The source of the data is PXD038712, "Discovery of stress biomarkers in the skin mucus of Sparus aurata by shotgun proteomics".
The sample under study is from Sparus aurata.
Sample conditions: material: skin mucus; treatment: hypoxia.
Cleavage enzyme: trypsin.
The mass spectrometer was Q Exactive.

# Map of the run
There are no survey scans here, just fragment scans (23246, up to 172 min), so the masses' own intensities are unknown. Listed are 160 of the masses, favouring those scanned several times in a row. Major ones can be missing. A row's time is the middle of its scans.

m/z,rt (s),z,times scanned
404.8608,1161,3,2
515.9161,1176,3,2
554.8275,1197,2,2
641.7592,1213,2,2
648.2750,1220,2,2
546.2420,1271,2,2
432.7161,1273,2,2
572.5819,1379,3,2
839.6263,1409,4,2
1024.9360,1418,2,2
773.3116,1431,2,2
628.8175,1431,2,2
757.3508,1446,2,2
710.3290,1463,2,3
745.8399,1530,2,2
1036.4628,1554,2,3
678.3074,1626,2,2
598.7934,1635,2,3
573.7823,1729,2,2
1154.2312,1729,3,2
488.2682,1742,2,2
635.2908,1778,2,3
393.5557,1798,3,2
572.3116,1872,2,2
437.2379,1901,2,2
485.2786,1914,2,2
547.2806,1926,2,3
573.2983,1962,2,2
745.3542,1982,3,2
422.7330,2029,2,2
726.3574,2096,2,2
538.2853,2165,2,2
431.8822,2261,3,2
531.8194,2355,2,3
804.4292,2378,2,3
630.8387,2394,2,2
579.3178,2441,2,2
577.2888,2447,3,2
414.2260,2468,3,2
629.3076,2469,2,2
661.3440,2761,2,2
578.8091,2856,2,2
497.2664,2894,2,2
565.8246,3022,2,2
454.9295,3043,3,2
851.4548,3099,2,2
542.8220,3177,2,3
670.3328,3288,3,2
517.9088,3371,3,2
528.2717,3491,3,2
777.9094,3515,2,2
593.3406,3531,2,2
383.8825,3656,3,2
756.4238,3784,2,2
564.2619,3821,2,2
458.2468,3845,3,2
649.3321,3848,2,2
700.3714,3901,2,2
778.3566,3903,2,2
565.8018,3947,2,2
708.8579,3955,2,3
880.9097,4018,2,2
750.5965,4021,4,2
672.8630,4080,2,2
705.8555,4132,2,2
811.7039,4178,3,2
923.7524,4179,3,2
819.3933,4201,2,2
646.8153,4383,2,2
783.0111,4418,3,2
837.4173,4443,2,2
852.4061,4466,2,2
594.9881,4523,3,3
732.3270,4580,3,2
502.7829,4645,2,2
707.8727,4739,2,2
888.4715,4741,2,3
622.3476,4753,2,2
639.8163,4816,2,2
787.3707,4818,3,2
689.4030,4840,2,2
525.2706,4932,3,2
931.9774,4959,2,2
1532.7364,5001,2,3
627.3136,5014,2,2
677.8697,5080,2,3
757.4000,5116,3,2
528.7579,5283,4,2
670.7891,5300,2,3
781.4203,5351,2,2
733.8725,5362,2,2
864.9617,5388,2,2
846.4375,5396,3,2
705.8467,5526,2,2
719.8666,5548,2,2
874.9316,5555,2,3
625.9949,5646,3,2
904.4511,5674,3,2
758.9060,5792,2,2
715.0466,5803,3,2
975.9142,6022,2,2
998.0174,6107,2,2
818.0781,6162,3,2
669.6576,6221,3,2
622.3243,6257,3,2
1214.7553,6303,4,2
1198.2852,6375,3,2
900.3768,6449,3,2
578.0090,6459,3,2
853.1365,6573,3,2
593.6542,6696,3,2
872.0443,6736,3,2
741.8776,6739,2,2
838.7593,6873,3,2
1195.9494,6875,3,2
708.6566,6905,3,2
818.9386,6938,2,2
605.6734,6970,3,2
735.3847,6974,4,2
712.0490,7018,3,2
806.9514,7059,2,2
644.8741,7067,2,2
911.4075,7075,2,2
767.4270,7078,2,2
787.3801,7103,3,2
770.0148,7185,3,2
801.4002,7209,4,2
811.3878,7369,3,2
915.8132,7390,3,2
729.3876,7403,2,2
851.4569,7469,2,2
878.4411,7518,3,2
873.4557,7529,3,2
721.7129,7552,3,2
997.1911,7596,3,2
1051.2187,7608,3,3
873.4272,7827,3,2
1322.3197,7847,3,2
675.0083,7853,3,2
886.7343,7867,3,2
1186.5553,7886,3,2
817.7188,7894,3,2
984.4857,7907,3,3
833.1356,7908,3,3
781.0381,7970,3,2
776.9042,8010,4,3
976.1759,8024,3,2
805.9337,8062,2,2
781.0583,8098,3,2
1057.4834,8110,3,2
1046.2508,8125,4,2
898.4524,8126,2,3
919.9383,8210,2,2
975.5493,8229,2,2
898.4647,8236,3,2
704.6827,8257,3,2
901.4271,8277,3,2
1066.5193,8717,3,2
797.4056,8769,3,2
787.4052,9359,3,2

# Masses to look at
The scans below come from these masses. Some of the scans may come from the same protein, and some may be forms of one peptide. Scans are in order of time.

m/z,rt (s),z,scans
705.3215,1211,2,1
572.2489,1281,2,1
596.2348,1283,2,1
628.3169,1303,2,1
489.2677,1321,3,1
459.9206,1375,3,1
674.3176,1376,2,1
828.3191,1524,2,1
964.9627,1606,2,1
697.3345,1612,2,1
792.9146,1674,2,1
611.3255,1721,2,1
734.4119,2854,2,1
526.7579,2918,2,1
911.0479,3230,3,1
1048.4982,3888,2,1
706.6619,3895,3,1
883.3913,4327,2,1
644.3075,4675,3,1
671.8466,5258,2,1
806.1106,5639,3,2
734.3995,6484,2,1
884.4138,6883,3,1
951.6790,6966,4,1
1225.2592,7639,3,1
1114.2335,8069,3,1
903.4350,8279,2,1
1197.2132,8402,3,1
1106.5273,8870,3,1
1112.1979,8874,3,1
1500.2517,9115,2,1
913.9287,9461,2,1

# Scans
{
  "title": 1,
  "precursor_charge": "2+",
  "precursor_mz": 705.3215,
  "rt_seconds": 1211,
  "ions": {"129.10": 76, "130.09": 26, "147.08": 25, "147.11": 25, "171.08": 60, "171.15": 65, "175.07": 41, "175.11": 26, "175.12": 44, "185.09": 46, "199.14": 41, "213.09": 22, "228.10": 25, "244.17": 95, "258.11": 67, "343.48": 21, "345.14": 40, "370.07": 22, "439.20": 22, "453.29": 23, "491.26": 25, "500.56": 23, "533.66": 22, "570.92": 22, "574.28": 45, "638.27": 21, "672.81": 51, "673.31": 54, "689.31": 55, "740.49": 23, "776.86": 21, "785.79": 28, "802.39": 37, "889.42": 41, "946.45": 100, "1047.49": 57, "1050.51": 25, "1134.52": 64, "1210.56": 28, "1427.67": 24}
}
Candidates: {"SSTSTGSLDSGGEPK": 0.99}
Protein: Arf-GAP with coiled-coil, ANK repeat and PH domain-containing protein (ACAP2, A0A671Z3J4)
Identified fragments:
y1-H2O 129.10
y1-NH3 130.09
a2 147.08
y1 147.11
b2 175.07
y2 244.17
b3-H2O 258.11
b4-H2O 345.14
y6 574.28
y7 689.31
y8 802.39
y9 889.42
y10 946.45
y11 1047.49
y12 1134.52

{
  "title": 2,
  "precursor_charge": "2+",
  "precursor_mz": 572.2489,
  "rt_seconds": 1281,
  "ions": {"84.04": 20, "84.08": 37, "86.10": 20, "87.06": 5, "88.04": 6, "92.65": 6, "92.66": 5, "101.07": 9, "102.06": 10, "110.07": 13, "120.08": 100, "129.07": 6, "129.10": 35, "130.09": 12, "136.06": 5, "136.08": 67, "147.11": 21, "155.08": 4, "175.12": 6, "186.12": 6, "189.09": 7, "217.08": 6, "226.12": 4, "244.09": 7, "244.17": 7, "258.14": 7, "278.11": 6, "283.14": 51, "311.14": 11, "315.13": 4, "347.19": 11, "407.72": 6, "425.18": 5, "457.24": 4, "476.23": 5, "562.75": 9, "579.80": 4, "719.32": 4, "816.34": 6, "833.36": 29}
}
Candidates: {"FYNENEAEK": 0.99}
Protein: ubiquitinyl hydrolase 1 (USP11, A0A671YX24)
Identified fragments:
imm. E-H2O 84.04
imm. K-NH3 84.08
imm. N 87.06
imm. E 102.06
imm. F 120.08
y1-H2O 129.10
y1-NH3 130.09
imm. Y 136.08
y1 147.11
int. NE 244.09
y2-H2O 258.14
int. YN 278.11
a2 283.14
b2 311.14
int. NEA 315.13
y3 347.19
b3 425.18
y4 476.23
y6 719.32
y7-NH3 816.34
y7 833.36

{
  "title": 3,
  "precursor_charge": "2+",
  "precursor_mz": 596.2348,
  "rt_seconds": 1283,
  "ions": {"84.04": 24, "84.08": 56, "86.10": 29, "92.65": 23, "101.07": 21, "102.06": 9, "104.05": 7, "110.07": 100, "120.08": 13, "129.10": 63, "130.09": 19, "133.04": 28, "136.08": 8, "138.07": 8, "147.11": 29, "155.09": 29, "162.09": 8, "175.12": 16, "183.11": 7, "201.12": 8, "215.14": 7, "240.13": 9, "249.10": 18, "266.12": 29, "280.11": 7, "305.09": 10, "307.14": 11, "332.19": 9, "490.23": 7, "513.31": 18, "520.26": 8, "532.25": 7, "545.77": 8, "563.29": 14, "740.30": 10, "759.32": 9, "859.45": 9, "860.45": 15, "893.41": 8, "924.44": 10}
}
Candidates: {"SGC[+57.0215]FTC[+57.0215]ATC[+57.0215]K": 0.90}
Protein: Cysteine and glycine-rich protein 1 (CSRP1, A0A671WEY6)
Identified fragments:
imm. K-NH3 84.08
imm. F 120.08
y1-H2O 129.10
y1-NH3 130.09
imm. C(cam) 133.04
y1 147.11
b3 305.09
y2 307.14
y6 740.30

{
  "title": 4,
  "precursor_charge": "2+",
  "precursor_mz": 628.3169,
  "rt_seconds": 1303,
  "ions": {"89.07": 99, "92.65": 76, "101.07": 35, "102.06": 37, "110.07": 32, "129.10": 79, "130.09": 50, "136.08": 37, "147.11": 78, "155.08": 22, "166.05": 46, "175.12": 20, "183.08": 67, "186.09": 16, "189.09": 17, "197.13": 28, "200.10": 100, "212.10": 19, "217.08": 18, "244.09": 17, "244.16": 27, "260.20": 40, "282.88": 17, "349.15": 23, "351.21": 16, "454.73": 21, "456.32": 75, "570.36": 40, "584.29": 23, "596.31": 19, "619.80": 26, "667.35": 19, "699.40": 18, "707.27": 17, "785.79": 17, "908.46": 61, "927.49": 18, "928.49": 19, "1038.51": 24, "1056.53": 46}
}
Candidates: {"AQENNENPVIK": 0.99}
Protein: PDS5 cohesin associated factor A (PDS5A, A0A671TFZ7)
Identified fragments:
imm. Q 101.07
imm. E 102.06
y1-H2O 129.10
y1-NH3 130.09
y1 147.11
b2-NH3 183.08
int. PV 197.13
b2 200.10
int. NP 212.10
int. EN 244.09
y2 260.20
y4 456.32
y5 570.36
prec-NH3²⁺ 619.80
y6 699.40
y8 927.49
y8 iso1 928.49
y9-H2O 1038.51
y9 1056.53

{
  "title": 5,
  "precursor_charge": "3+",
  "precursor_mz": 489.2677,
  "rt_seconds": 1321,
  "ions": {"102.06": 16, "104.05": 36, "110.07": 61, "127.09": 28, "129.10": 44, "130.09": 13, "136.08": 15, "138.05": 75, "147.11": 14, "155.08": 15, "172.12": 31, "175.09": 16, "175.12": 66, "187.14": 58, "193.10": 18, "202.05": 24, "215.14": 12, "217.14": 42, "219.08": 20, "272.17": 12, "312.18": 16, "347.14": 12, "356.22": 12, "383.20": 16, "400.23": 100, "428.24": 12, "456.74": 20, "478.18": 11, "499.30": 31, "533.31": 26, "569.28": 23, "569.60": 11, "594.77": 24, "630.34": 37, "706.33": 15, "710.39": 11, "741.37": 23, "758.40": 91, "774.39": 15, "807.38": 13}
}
Candidates: {"RDEPLTPQTRPR": 0.60, "something else": 0.40}
Protein: Pre-mRNA-splicing factor ATP-dependent RNA helicase PRP16 (DHX38, A0A671XNM7), if the peptide is right
Identified fragments:
imm. E 102.06
y1 175.12
y2 272.17
y7²⁺ 428.24
y9²⁺ 533.31

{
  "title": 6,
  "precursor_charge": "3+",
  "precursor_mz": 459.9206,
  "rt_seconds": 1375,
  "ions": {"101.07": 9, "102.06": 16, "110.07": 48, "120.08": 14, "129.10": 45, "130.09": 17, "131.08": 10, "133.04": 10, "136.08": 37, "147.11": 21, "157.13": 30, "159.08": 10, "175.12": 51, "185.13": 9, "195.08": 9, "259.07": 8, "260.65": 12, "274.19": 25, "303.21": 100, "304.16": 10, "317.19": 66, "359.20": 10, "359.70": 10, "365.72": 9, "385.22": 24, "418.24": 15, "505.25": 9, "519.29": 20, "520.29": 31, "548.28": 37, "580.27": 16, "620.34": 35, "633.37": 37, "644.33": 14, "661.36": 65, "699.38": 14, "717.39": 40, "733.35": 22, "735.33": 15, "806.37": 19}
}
Candidates: {"IDRYLPTTDKR": 0.99}
Protein: Spermine synthase (SMS, A0A671TST9)
Identified fragments:
imm. Y 136.08
y1 175.12
y2 303.21
y6²⁺ 359.20
b3 385.22
y3 418.24
y4 519.29
a4 520.29
b4 548.28
y5 620.34
a5 633.37
b5-NH3 644.33
b5 661.36
y6-H2O 699.38
y6 717.39

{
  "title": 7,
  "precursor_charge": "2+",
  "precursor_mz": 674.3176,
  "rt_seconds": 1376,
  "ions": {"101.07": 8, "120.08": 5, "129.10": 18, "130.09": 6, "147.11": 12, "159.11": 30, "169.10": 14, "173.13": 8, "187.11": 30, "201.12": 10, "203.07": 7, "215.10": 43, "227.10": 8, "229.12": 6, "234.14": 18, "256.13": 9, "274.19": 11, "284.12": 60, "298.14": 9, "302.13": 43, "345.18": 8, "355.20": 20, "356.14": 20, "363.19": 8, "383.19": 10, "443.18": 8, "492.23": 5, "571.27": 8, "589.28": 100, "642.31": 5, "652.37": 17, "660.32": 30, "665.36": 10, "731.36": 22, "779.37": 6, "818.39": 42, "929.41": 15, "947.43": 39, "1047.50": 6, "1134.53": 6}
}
Candidates: {"VDSVESAAPEESK": 0.99}
Protein: DNA (cytosine-5)-methyltransferase (DNMT1, A0A671WWL9)
Identified fragments:
y1-H2O 129.10
y1-NH3 130.09
y1 147.11
int. AP 169.10
a2 187.11
int. VE-CO 201.12
int. DS 203.07
b2 215.10
int. PE 227.10
int. VE 229.12
y2 234.14
b3-H2O 284.12
int. APE 298.14
b3 302.13
y3-H2O 345.18
int. PEE 356.14
y3 363.19
b4-H2O 383.19
int. PEES 443.18
y4 492.23
y5-H2O 571.27
y5 589.28
y6-H2O 642.31
y6 660.32
y7 731.36
y8 818.39
y9-H2O 929.41
y9 947.43

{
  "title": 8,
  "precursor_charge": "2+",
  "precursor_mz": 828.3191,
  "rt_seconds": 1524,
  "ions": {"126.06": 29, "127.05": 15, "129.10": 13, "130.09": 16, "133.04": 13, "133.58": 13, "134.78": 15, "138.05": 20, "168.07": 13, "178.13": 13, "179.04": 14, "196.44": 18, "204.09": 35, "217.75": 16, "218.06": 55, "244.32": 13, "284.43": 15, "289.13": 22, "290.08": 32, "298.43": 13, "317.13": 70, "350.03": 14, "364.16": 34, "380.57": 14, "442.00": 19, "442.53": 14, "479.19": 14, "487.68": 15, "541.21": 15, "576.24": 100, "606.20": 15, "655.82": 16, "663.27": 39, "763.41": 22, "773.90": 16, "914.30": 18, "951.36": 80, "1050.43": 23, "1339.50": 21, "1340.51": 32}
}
Candidates: {"C[+57.0215]GVC[+57.0215]EVC[+57.0215]QSPDC[+57.0215]GK": 0.99}
Protein: DNA (cytosine-5)-methyltransferase (DNMT1, A0A671WWL9)
Identified fragments:
y1-H2O 129.10
y1-NH3 130.09
a1 133.04
b2 218.06
a3 289.13
int. C[+57.0215]E 290.08
b3 317.13
y3 364.16
y4 479.19
y5 576.24
b5 606.20
y6 663.27
y8 951.36
y9 1050.43
y11 1339.50
y11 iso1 1340.51

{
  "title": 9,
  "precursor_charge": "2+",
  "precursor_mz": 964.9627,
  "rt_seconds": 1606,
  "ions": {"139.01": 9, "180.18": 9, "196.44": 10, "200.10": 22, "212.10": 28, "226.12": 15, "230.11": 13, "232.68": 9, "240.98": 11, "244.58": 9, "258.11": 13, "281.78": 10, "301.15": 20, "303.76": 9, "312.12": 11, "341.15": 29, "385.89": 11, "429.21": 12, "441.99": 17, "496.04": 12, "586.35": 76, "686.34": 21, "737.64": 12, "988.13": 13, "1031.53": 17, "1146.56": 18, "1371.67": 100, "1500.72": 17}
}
Candidates: {"ASAAQEPQDSQTEPQTLK": 0.90}
Protein: DNA (cytosine-5)-methyltransferase (DNMT1, A0A671WWL9)
Identified fragments:
int. AQ 200.10
b3-H2O 212.10
int. PQ 226.12
b3 230.11
int. QE 258.11
b4 301.15
int. PQD 341.15
b5 429.21
y5 586.35
y12²⁺ 686.34
y9 1031.53
y10 1146.56
y12 1371.67
y13 1500.72

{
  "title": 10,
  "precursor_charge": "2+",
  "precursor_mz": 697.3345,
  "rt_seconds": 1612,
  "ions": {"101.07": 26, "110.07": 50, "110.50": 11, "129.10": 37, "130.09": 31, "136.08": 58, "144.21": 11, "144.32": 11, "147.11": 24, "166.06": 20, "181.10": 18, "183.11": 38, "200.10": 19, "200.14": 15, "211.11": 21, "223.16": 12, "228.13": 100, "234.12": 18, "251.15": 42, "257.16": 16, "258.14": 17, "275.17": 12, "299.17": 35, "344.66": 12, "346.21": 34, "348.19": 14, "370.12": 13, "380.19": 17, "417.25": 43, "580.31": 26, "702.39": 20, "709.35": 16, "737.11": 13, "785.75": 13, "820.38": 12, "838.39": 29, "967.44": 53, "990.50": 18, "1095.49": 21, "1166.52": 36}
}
Candidates: {"LNAQEEEYAAQK": 0.99}
Protein: Rho-associated protein kinase (ROCK1, A0A671XTD3)
Identified fragments:
imm. Q 101.07
y1-H2O 129.10
y1-NH3 130.09
imm. Y 136.08
y1 147.11
int. AQ 200.10
a2 200.14
b2-NH3 211.11
b2 228.13
y2-H2O 257.16
y2-NH3 258.14
y2 275.17
b3 299.17
y3 346.21
y4 417.25
y5 580.31
y6 709.35
y7-H2O 820.38
y7 838.39
y8 967.44
y9 1095.49
y10 1166.52

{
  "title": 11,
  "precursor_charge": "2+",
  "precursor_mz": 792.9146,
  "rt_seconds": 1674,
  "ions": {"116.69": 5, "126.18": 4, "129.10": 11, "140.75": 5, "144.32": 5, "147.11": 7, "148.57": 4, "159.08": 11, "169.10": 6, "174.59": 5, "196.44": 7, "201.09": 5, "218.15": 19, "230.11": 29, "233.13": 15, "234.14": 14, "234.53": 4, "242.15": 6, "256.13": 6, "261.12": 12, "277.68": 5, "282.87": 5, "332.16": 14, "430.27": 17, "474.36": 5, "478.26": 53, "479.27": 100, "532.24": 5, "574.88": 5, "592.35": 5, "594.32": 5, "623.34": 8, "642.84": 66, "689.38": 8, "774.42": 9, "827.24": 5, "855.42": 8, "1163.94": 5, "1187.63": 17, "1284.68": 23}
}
Candidates: {"TGAAPPSGSAVSTAPVSK": 0.90}
Protein: non-specific serine/threonine protein kinase (srpk1b, A0A671WD50)
Identified fragments:
y1-H2O 129.10
y1 147.11
b2 159.08
b3 230.11
y2 234.14
y4 430.27
y13²⁺ 594.32
y14²⁺ 642.84
y7 689.38
y13 1187.63
y14 1284.68

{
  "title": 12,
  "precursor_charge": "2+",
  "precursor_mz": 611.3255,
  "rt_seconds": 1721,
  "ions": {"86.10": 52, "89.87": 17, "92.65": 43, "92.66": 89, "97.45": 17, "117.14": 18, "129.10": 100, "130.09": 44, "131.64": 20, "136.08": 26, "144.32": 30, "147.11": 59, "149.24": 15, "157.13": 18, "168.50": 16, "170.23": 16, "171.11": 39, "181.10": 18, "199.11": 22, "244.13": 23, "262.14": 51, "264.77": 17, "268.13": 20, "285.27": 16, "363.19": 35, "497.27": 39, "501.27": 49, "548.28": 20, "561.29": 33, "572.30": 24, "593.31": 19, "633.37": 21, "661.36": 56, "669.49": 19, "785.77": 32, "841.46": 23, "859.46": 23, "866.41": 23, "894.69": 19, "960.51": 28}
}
Against scan 6, this peptide measures about 156.10 Da lighter. Recurring here: that scan's b4 and b5. Moved by the same mass: scan 6's y2 to 147.11 (y1 here), y3 to 262.14 (y2 here), y4 to 363.19 (y3 here), y6 to 561.29 (y5 here).
Candidates: {"IDRYLPTTDK": 0.99}
Protein: Spermine synthase (SMS, A0A671TST9)
Identified fragments:
imm. L/I 86.10
y1-H2O 129.10
y1-NH3 130.09
imm. Y 136.08
y1 147.11
int. PT-CO 171.11
int. PT-H2O 181.10
int. PT 199.11
y2-H2O 244.13
y2 262.14
y3 363.19
y8²⁺ 497.27
b4 548.28
y5 561.29
a5 633.37
b5 661.36
b7-H2O 841.46
b7 859.46
b8 960.51

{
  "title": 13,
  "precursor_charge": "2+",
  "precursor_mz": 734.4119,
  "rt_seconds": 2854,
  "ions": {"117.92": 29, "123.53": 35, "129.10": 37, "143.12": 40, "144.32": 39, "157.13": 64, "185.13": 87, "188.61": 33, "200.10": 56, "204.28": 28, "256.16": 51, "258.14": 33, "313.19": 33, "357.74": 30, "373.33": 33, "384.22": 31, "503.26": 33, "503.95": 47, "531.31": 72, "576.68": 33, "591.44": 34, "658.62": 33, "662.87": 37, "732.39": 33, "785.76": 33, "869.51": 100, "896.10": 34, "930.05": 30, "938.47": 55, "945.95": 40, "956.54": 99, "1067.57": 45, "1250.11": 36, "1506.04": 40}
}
Candidates: {"ALAQQSPQIGVVEK": 0.90}
Protein: Ubiquinol-cytochrome c reductase core protein 2a (LOC115576375, A0A671XZB4)
Identified fragments:
y1-H2O 129.10
a2 157.13
b2 185.13
b3 256.16
y2-H2O 258.14
int. LAQ 313.19
b4 384.22
y5 531.31
y8 869.51
y9 956.54
y10-NH3 1067.57

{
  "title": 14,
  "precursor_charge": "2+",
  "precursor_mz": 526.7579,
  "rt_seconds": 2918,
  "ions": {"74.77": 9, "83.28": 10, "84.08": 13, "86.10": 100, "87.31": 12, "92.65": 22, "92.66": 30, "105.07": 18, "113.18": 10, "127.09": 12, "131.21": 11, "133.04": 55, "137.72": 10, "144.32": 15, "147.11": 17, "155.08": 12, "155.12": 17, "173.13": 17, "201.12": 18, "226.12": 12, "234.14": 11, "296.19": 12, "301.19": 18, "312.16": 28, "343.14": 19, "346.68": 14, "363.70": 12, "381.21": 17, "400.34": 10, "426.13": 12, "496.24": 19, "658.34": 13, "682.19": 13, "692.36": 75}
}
Candidates: {"LSC[+57.0215]PVDFSK": 0.99}
Protein: Spermine synthase (SMS, A0A671TST9)
Identified fragments:
imm. K-NH3 84.08
imm. L/I 86.10
imm. C(cam) 133.04
y1 147.11
a2 173.13
b2 201.12
y2 234.14
int. PVD 312.16
b3-H2O 343.14
y6²⁺ 346.68
y3 381.21
y4 496.24
y6 692.36

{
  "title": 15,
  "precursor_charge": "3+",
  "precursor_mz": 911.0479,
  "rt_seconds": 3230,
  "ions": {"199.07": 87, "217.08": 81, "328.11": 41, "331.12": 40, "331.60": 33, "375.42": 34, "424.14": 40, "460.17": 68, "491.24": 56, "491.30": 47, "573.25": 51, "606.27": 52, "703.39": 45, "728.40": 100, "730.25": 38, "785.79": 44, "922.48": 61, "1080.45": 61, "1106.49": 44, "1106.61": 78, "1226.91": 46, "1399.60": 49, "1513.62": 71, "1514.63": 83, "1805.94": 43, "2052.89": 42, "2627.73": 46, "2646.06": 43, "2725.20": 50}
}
Candidates: {"[+42.0106]-SSENLDSDTQVDYEDEKQDSQEK": 0.90}
Protein: Alpha-endosulfine (ENSA, A0A671VI37)
Identified fragments:
b2-H2O 199.07
b2 217.08
b3-H2O 328.11
int. SEN 331.12
b4 460.17
y4 491.24
b5 573.25
y5 606.27
y9 1106.49
y12 1513.62
y12 iso1 1514.63

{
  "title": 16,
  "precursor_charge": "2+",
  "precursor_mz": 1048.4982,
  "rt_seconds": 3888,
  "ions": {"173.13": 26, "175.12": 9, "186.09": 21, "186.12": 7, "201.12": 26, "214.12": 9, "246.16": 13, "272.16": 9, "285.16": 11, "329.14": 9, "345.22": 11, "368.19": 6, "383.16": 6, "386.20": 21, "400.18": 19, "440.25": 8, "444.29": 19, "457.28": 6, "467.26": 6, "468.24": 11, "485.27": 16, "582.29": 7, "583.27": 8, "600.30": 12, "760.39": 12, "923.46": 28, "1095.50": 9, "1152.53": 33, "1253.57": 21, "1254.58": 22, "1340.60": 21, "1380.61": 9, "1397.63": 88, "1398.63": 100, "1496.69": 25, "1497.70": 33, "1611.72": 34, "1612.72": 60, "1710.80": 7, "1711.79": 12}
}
Candidates: {"TVANVDVGSTGGDYSNDVVAR": 0.99}
Protein: Lysozyme g (LOC115585860, A0A671VMJ6)
Identified fragments:
a2 173.13
y1 175.12
int. AN 186.09
int. NV-CO 186.12
b2 201.12
int. NV 214.12
y2 246.16
b3 272.16
int. VAN 285.16
int. NVD 329.14
y3 345.22
b4-H2O 368.19
b4 386.20
int. ANVD 400.18
y4 444.29
a5 457.28
b5-H2O 467.26
b5-NH3 468.24
b5 485.27
b6-H2O 582.29
b6-NH3 583.27
b6 600.30
y7 760.39
y8 923.46
y10 1095.50
y11 1152.53
y12 1253.57
y12 iso1 1254.58
y13 1340.60
y14 1397.63
y14 iso1 1398.63
y15 1496.69
y15 iso1 1497.70
y16 1611.72
y16 iso1 1612.72
y17 1710.80
y17 iso1 1711.79

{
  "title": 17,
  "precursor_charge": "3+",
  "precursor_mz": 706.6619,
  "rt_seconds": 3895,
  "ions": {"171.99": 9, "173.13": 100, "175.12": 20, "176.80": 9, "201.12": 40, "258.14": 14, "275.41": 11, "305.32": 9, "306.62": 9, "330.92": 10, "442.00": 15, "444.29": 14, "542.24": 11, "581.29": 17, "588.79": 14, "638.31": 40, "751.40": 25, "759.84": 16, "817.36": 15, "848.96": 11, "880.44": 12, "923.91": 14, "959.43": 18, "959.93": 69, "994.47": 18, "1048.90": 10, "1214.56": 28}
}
Candidates: {"TVANVDVGSTGGDYSNDVVAR, carrying a sodium ion in place of a proton (+21.982 Da) at an undetermined site": 0.40, "something else": 0.60}
Protein: Lysozyme g (LOC115585860, A0A671VMJ6), if the peptide is right
Identified fragments:
a2 173.13
y1 175.12
b2 201.12
y4 444.29
y15²⁺ 759.84
y16²⁺ 817.36
y18²⁺ 923.91
y19²⁺ 959.43

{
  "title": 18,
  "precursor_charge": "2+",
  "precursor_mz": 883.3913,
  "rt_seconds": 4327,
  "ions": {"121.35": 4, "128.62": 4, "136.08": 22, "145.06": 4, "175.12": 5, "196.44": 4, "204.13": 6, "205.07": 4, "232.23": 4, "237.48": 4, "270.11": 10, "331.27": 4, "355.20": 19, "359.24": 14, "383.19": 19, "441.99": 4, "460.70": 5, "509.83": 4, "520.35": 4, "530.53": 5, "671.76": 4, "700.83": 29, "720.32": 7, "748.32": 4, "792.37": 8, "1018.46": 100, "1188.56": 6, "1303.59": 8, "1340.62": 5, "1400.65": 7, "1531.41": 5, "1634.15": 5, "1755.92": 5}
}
Candidates: {"SDYPN[+0.9840]GIPEC[+57.0215]GTDALR": 0.90}
Protein: Valine--tRNA ligase (VARS1, A0A671YKS2)
Identified fragments:
imm. Y 136.08
y1 175.12
int. PN[+0.9840]G 270.11
y3 359.24
int. PN[+0.9840]GI 383.19
y13²⁺ 700.83
a7 720.32
b7 748.32
y7 792.37
y9 1018.46
y11 1188.56
y12 1303.59
y13 1400.65

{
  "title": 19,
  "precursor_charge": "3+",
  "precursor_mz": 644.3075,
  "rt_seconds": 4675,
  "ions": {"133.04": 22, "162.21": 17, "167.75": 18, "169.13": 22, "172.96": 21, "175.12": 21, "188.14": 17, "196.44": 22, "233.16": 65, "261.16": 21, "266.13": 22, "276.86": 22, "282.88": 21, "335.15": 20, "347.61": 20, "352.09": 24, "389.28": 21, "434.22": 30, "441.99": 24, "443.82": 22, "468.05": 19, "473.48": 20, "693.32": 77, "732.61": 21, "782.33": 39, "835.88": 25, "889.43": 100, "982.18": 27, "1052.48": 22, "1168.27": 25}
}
Candidates: {"LFC[+57.0215]LDHQQPVC[+57.0215]VVC[+57.0215]R": 0.90}
Protein: a variant or close relative of Tripartite motif containing 35-12 (A0A671XGQ8)
Identified fragments:
imm. C(cam) 133.04
y1 175.12
a2 233.16
b2 261.16
int. HQ 266.13
y2 335.15
y3 434.22
y5 693.32
y13²⁺ 835.88
y7 889.43

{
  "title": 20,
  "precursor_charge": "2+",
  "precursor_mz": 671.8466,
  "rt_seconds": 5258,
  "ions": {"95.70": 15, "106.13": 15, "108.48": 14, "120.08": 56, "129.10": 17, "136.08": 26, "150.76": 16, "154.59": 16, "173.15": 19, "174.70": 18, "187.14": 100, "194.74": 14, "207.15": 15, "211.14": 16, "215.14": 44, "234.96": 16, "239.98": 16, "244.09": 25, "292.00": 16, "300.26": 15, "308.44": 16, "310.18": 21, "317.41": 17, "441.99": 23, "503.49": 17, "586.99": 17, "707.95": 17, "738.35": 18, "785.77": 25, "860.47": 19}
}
Candidates: no confident match

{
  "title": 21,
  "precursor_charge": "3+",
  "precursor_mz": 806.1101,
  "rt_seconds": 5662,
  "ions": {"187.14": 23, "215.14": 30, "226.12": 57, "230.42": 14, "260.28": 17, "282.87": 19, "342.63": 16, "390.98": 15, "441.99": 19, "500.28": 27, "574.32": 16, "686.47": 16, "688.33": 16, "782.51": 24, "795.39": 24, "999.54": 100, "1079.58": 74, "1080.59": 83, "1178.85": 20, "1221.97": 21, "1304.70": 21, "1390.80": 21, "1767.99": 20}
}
Candidates: {"VQQRPLLEDPQLPSGALIDQAK": 0.60, "something else": 0.40}
Protein: Tripartite motif containing 35-12 (A0A671XGQ8), if the peptide is right
Identified fragments:
y10²⁺ 500.28
y5 574.32
y10 999.54
b9 1079.58
b9 iso1 1080.59
b11 1304.70

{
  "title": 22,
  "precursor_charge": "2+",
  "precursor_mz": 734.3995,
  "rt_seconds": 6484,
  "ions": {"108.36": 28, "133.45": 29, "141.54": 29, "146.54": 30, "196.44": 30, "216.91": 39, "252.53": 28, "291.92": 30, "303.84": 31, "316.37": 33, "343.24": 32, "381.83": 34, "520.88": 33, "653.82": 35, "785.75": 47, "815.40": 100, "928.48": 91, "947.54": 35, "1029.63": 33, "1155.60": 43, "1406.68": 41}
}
Candidates: {"AIQNLISSGVFYR": 0.90}
Protein: NAD(P)H oxidoreductase RTN4IP1, mitochondrial (LOC115573975, A0A671WCM4)
Identified fragments:
y7 815.40
y8 928.48
y10 1155.60

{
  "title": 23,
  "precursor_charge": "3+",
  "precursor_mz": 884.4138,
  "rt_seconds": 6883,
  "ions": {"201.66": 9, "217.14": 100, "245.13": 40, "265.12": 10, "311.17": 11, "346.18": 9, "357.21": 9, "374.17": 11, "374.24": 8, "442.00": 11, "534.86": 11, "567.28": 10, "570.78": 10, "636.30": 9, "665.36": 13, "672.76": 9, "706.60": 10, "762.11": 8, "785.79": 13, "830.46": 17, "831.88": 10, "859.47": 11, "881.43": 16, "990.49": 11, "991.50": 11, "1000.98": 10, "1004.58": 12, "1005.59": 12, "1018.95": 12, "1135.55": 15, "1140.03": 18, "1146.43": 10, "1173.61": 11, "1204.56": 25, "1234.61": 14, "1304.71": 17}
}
Candidates: {"MIEYDIDRVVYEEDSEYQNIK": 0.90}
Protein: Spermine synthase (SMS, A0A671TST9)
Identified fragments:
a2 217.14
b2 245.13
a3 346.18
y3-NH3 357.21
b3 374.17
y3 374.24
y5 665.36
y7 881.43
b9 1135.55
b10 1234.61

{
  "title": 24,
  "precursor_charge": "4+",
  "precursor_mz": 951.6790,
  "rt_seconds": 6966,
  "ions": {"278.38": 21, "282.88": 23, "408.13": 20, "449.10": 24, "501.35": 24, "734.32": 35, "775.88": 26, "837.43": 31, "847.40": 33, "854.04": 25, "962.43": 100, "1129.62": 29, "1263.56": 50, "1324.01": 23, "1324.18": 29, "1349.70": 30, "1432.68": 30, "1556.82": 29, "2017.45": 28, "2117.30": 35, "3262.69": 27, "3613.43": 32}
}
Candidates: {"IHTVEAWDGKDGQLPEEEDYDLSDVDLDDDLEK": 0.60, "something else": 0.40}
Protein: Protein disulfide-isomerase A6 (PDIA6, A0A671WDS1), if the peptide is right
Identified fragments:
y6 734.32
b14²⁺ 775.88
b7 837.43
y7 847.40
y8 962.43
y11 1263.56

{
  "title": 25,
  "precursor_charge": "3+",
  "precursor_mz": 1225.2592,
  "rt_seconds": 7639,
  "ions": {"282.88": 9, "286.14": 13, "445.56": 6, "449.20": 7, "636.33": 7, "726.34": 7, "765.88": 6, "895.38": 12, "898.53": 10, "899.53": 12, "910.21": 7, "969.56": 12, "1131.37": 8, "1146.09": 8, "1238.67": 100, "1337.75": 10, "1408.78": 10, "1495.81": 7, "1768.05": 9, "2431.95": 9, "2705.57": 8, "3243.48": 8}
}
Candidates: {"DVAYMGNDKPDVNC[+57.0215]LNMAGLSAVPGDAPVVAINASK": 0.60, "something else": 0.40}
Protein: N-acylneuraminate cytidylyltransferase (CMAS, A0A671VEP5), if the peptide is right
Identified fragments:
b3 286.14
b4 449.20
b16-NH3²⁺ 895.38
y9 898.53
y10 969.56
y13 1238.67
y14 1337.75
y15 1408.78
y16 1495.81

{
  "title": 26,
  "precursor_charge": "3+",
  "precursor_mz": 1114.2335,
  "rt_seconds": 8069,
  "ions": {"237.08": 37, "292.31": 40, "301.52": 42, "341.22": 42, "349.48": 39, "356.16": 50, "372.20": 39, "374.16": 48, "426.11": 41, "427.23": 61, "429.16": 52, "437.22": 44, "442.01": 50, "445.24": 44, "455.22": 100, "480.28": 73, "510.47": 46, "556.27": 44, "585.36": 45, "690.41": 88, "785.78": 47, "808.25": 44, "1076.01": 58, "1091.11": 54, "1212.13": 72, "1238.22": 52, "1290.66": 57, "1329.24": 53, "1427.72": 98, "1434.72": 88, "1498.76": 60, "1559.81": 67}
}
Candidates: {"GTGGTVTDLDGDGQLDLLLAHGESAQQPISVFK at M+1": 0.60, "something else": 0.40}
Protein: Cartilage acidic protein 1a (CRTAC-2, A1XIL8), if the peptide is right
Identified fragments:
b5-H2O 356.16
b5 374.16
b6-H2O 455.22
y4 480.28
b7-H2O 556.27
y6 690.41
y23²⁺ 1212.13
y12 1290.66
y13 1427.72
y14 1498.76

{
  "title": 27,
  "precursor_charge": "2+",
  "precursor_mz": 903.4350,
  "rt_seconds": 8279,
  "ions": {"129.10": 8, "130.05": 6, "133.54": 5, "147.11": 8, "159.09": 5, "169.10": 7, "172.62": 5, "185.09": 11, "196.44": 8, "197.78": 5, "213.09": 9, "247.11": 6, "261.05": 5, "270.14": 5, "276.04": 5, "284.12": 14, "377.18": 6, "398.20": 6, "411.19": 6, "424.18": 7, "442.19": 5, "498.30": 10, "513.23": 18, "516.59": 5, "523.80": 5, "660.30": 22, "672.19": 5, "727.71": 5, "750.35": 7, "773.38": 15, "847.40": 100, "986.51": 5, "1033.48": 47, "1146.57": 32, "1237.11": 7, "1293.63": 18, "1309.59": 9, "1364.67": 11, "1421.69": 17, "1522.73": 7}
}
Candidates: {"DPATGAFLWPGFGENAR": 0.99}
Protein: phosphoenolpyruvate carboxykinase (GTP) (LOC115570473, A0A671VLK4)
Identified fragments:
imm. W 159.09
int. PA 169.10
a2 185.09
b2 213.09
int. PAT 270.14
b3 284.12
int. TGAF 377.18
int. PATGA 398.20
b5-H2O 424.18
b5 442.19
b6 513.23
b7 660.30
y7 750.35
b8 773.38
y8 847.40
y9 1033.48
y10 1146.57
y11 1293.63
y12 1364.67
y13 1421.69
y14 1522.73

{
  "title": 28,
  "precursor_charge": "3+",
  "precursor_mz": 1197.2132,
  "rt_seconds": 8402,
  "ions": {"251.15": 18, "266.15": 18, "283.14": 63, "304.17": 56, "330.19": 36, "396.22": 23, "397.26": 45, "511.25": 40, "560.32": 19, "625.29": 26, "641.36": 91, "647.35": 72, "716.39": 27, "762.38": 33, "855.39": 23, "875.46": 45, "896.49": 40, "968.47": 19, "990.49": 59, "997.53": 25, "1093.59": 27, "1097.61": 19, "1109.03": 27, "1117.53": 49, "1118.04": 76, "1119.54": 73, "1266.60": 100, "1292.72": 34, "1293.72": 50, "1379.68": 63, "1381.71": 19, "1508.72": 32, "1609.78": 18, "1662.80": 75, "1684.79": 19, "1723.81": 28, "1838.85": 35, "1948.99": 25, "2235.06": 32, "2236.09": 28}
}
Candidates: {"GFVETGDQNSSSFPGQIDNTELFEDLDSYHLK": 0.90}
Protein: ubiquitinyl hydrolase 1 (USP11, A0A671YX24)
Identified fragments:
int. HL 251.15
int. PGQ 283.14
b3 304.17
int. PGQI 396.22
y3 397.26
int. PGQID 511.25
y4 560.32
y10-NH3²⁺ 625.29
y5 647.35
y6 762.38
y7 875.46
y8 990.49
y19-NH3²⁺ 1109.03
y19²⁺ 1117.53
y19²⁺ iso1 1118.04
y9 1119.54
y10 1266.60
y11 1379.68
y12 1508.72
y13 1609.78
y14 1723.81
y15 1838.85

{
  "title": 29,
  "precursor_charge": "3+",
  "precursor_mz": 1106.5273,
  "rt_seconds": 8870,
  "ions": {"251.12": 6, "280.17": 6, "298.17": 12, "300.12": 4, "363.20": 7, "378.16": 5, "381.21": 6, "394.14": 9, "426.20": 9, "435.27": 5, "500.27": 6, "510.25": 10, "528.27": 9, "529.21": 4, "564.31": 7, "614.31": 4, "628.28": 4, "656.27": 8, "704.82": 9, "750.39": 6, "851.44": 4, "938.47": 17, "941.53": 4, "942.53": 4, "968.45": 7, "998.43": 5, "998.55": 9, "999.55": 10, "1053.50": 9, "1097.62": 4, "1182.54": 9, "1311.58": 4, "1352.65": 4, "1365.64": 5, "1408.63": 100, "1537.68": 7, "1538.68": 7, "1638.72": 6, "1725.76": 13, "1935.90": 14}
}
Candidates: {"MFDYVINDLTAVPISTEPEEDSTWEFLR": 0.99}
Protein: Spermine synthase (SMS, A0A671TST9)
Identified fragments:
a2 251.12
int. PIS-H2O 280.17
int. PIS 298.17
int. DYV 378.16
b3 394.14
y3 435.27
int. PISTE 528.27
y4 564.31
a5 628.28
b5 656.27
y11²⁺ 704.82
y5 750.39
y6 851.44
y7 938.47
y16²⁺ 968.45
b8 998.43
y8 1053.50
y9 1182.54
y10 1311.58
b12-NH3 1365.64
y11 1408.63
y12 1537.68
y12 iso1 1538.68
y13 1638.72
y14 1725.76
y16 1935.90

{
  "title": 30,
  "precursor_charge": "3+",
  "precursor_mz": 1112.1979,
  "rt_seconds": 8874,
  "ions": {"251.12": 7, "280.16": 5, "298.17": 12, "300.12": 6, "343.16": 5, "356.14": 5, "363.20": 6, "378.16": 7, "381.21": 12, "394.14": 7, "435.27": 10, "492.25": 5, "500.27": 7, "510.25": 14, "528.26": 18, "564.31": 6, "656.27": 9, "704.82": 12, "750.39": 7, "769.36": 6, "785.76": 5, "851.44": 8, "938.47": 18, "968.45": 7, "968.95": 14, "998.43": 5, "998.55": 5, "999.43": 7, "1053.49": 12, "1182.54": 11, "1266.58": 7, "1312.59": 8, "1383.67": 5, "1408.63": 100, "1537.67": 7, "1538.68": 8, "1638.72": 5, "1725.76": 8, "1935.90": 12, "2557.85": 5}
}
Candidates: {"MFDYVINDLTAVP[+15.9949]ISTEPEEDSTWEFLR at M+1": 0.90}
Protein: Spermine synthase (SMS, A0A671TST9)
Identified fragments:
a2 251.12
int. IND 343.16
int. EPE 356.14
int. DYV 378.16
b3 394.14
y3 435.27
y4 564.31
b5 656.27
y11²⁺ 704.82
y5 750.39
b6 769.36
y6 851.44
y7 938.47
b8 998.43
b8 iso1 999.43
y8 1053.49
y9 1182.54
y11 1408.63
y12 1537.67
y12 iso1 1538.68
y13 1638.72
y14 1725.76

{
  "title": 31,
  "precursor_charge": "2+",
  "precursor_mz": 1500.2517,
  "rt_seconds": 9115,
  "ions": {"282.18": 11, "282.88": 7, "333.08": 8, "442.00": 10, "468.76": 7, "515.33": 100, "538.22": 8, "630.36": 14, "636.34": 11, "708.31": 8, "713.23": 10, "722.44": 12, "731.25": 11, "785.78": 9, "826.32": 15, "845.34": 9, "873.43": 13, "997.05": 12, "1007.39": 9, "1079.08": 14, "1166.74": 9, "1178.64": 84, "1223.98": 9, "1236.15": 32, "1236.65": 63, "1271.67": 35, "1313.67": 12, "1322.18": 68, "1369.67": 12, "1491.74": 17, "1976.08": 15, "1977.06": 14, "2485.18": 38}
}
Candidates: {"[+42.0106]-AGADGDDSLYPIAVLIDELRNEDVQLR": 0.90}
Protein: Protein phosphatase 2, regulatory subunit A, beta b (PPP2R1B, A0A671WJ40)
Identified fragments:
int. PIA 282.18
y4 515.33
y5 630.36
b8-H2O 713.23
b8 731.25
b9-H2O 826.32
y7 873.43
y17²⁺ 997.05
b10 1007.39
y20²⁺ 1178.64
y21²⁺ 1236.15
y21²⁺ iso1 1236.65
y10 1271.67
y23-NH3²⁺ 1313.67
y23²⁺ 1322.18
y11-NH3 1369.67
prec-NH3²⁺ 1491.74
y17-NH3 1976.08
b23 2485.18

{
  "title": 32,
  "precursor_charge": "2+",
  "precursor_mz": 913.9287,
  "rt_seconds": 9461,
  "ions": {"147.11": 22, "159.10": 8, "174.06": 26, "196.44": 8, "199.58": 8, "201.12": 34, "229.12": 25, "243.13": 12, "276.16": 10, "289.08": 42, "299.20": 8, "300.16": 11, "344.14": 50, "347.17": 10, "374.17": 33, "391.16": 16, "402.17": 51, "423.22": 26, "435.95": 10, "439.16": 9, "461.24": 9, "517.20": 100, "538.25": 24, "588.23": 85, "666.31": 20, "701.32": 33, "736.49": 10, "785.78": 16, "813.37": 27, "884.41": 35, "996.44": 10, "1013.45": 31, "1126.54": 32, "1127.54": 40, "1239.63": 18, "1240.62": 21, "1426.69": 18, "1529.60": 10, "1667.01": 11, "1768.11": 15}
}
Candidates: {"[+42.0106]-MDIDALLEAFQDFEK": 0.99}
Protein: Protein phosphatase 4, regulatory subunit 2a (LOC115585142, A0A671U4F3)
Identified fragments:
y1 147.11
b1 174.06
int. DI-CO 201.12
int. DI 229.12
int. LE 243.13
y2 276.16
b2 289.08
int. IDA 300.16
int. DID 344.14
int. AFQ 347.17
a3 374.17
int. FQD 391.16
b3 402.17
y3 423.22
int. LEAF 461.24
b4 517.20
y4 538.25
b5 588.23
y5 666.31
b6 701.32
y6 813.37
y7 884.41
y8 1013.45
y9 1126.54
y9 iso1 1127.54
y10 1239.63
y10 iso1 1240.62

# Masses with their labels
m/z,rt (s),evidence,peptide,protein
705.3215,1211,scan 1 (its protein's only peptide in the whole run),SSTSTGSLDSGGEPK,ACAP2 (rests on one peptide)
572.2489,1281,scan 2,FYNENEAEK,USP11
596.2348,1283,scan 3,SGC[+57.0215]FTC[+57.0215]ATC[+57.0215]K,CSRP1
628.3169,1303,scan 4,AQENNENPVIK,PDS5A
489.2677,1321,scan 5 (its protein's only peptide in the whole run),RDEPLTPQTRPR (uncertain),"DHX38, if the peptide is right (rests on one peptide)"
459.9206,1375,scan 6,IDRYLPTTDKR,SMS
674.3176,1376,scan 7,VDSVESAAPEESK,DNMT1
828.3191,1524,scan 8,C[+57.0215]GVC[+57.0215]EVC[+57.0215]QSPDC[+57.0215]GK,DNMT1
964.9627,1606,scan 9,ASAAQEPQDSQTEPQTLK,DNMT1
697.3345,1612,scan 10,LNAQEEEYAAQK,ROCK1
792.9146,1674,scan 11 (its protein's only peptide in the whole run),TGAAPPSGSAVSTAPVSK,srpk1b (rests on one peptide)
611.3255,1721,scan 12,IDRYLPTTDK,SMS
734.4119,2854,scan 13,ALAQQSPQIGVVEK,Ubiquinol-cytochrome c reductase core protein 2a (A0A671XZB4)
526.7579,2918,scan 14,LSC[+57.0215]PVDFSK,SMS
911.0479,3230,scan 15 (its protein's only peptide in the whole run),[+42.0106]-SSENLDSDTQVDYEDEKQDSQEK,ENSA (rests on one peptide)
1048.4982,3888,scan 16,TVANVDVGSTGGDYSNDVVAR,Lysozyme g (A0A671VMJ6)
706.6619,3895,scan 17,TVANVDVGSTGGDYSNDVVAR + a sodium ion in place of a proton (+21.982 Da) (site open) (only a guess),"Lysozyme g (A0A671VMJ6), if the peptide is right"
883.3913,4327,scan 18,SDYPN[+0.9840]GIPEC[+57.0215]GTDALR,VARS1
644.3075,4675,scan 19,LFC[+57.0215]LDHQQPVC[+57.0215]VVC[+57.0215]R,a variant or close relative of Tripartite motif containing 35-12 (A0A671XGQ8)
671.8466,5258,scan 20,no label,-
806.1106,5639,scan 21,VQQRPLLEDPQLPSGALIDQAK (uncertain),"Tripartite motif containing 35-12 (A0A671XGQ8), if the peptide is right"
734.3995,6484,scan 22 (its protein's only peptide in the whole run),AIQNLISSGVFYR,"NAD(P)H oxidoreductase RTN4IP1, mitochondrial (A0A671WCM4) (rests on one peptide)"
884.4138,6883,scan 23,MIEYDIDRVVYEEDSEYQNIK,SMS
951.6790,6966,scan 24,IHTVEAWDGKDGQLPEEEDYDLSDVDLDDDLEK (uncertain),"PDIA6, if the peptide is right"
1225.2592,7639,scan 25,DVAYMGNDKPDVNC[+57.0215]LNMAGLSAVPGDAPVVAINASK (uncertain),"CMAS, if the peptide is right"
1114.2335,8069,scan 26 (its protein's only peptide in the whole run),GTGGTVTDLDGDGQLDLLLAHGESAQQPISVFK at M+1 (uncertain),"CRTAC-2, if the peptide is right (rests on one peptide)"
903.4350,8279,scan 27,DPATGAFLWPGFGENAR,phosphoenolpyruvate carboxykinase (GTP) (A0A671VLK4)
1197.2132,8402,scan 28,GFVETGDQNSSSFPGQIDNTELFEDLDSYHLK,USP11
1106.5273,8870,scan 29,MFDYVINDLTAVPISTEPEEDSTWEFLR,SMS
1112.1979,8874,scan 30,MFDYVINDLTAVP[+15.9949]ISTEPEEDSTWEFLR at M+1,SMS
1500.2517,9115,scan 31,[+42.0106]-AGADGDDSLYPIAVLIDELRNEDVQLR,PPP2R1B
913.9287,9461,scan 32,[+42.0106]-MDIDALLEAFQDFEK,"Protein phosphatase 4, regulatory subunit 2a (A0A671U4F3)"

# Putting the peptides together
- Scans 2 and 28: 2 peptides of ubiquitinyl hydrolase 1 (USP11, A0A671YX24). These scans cover residues 50-81 and 793-801 of its 922 residues.
- Scans 6, 12, 14, 23, 29 and 30: 5 peptides of Spermine synthase (SMS, A0A671TST9). These scans cover residues 117-148, 266-293 and 332-340 of its 360 residues.
- Scans 7, 8 and 9: 3 peptides of DNA (cytosine-5)-methyltransferase (DNMT1, A0A671WWL9). These scans cover residues 207-219, 536-549 and 1009-1026 of its 1538 residues.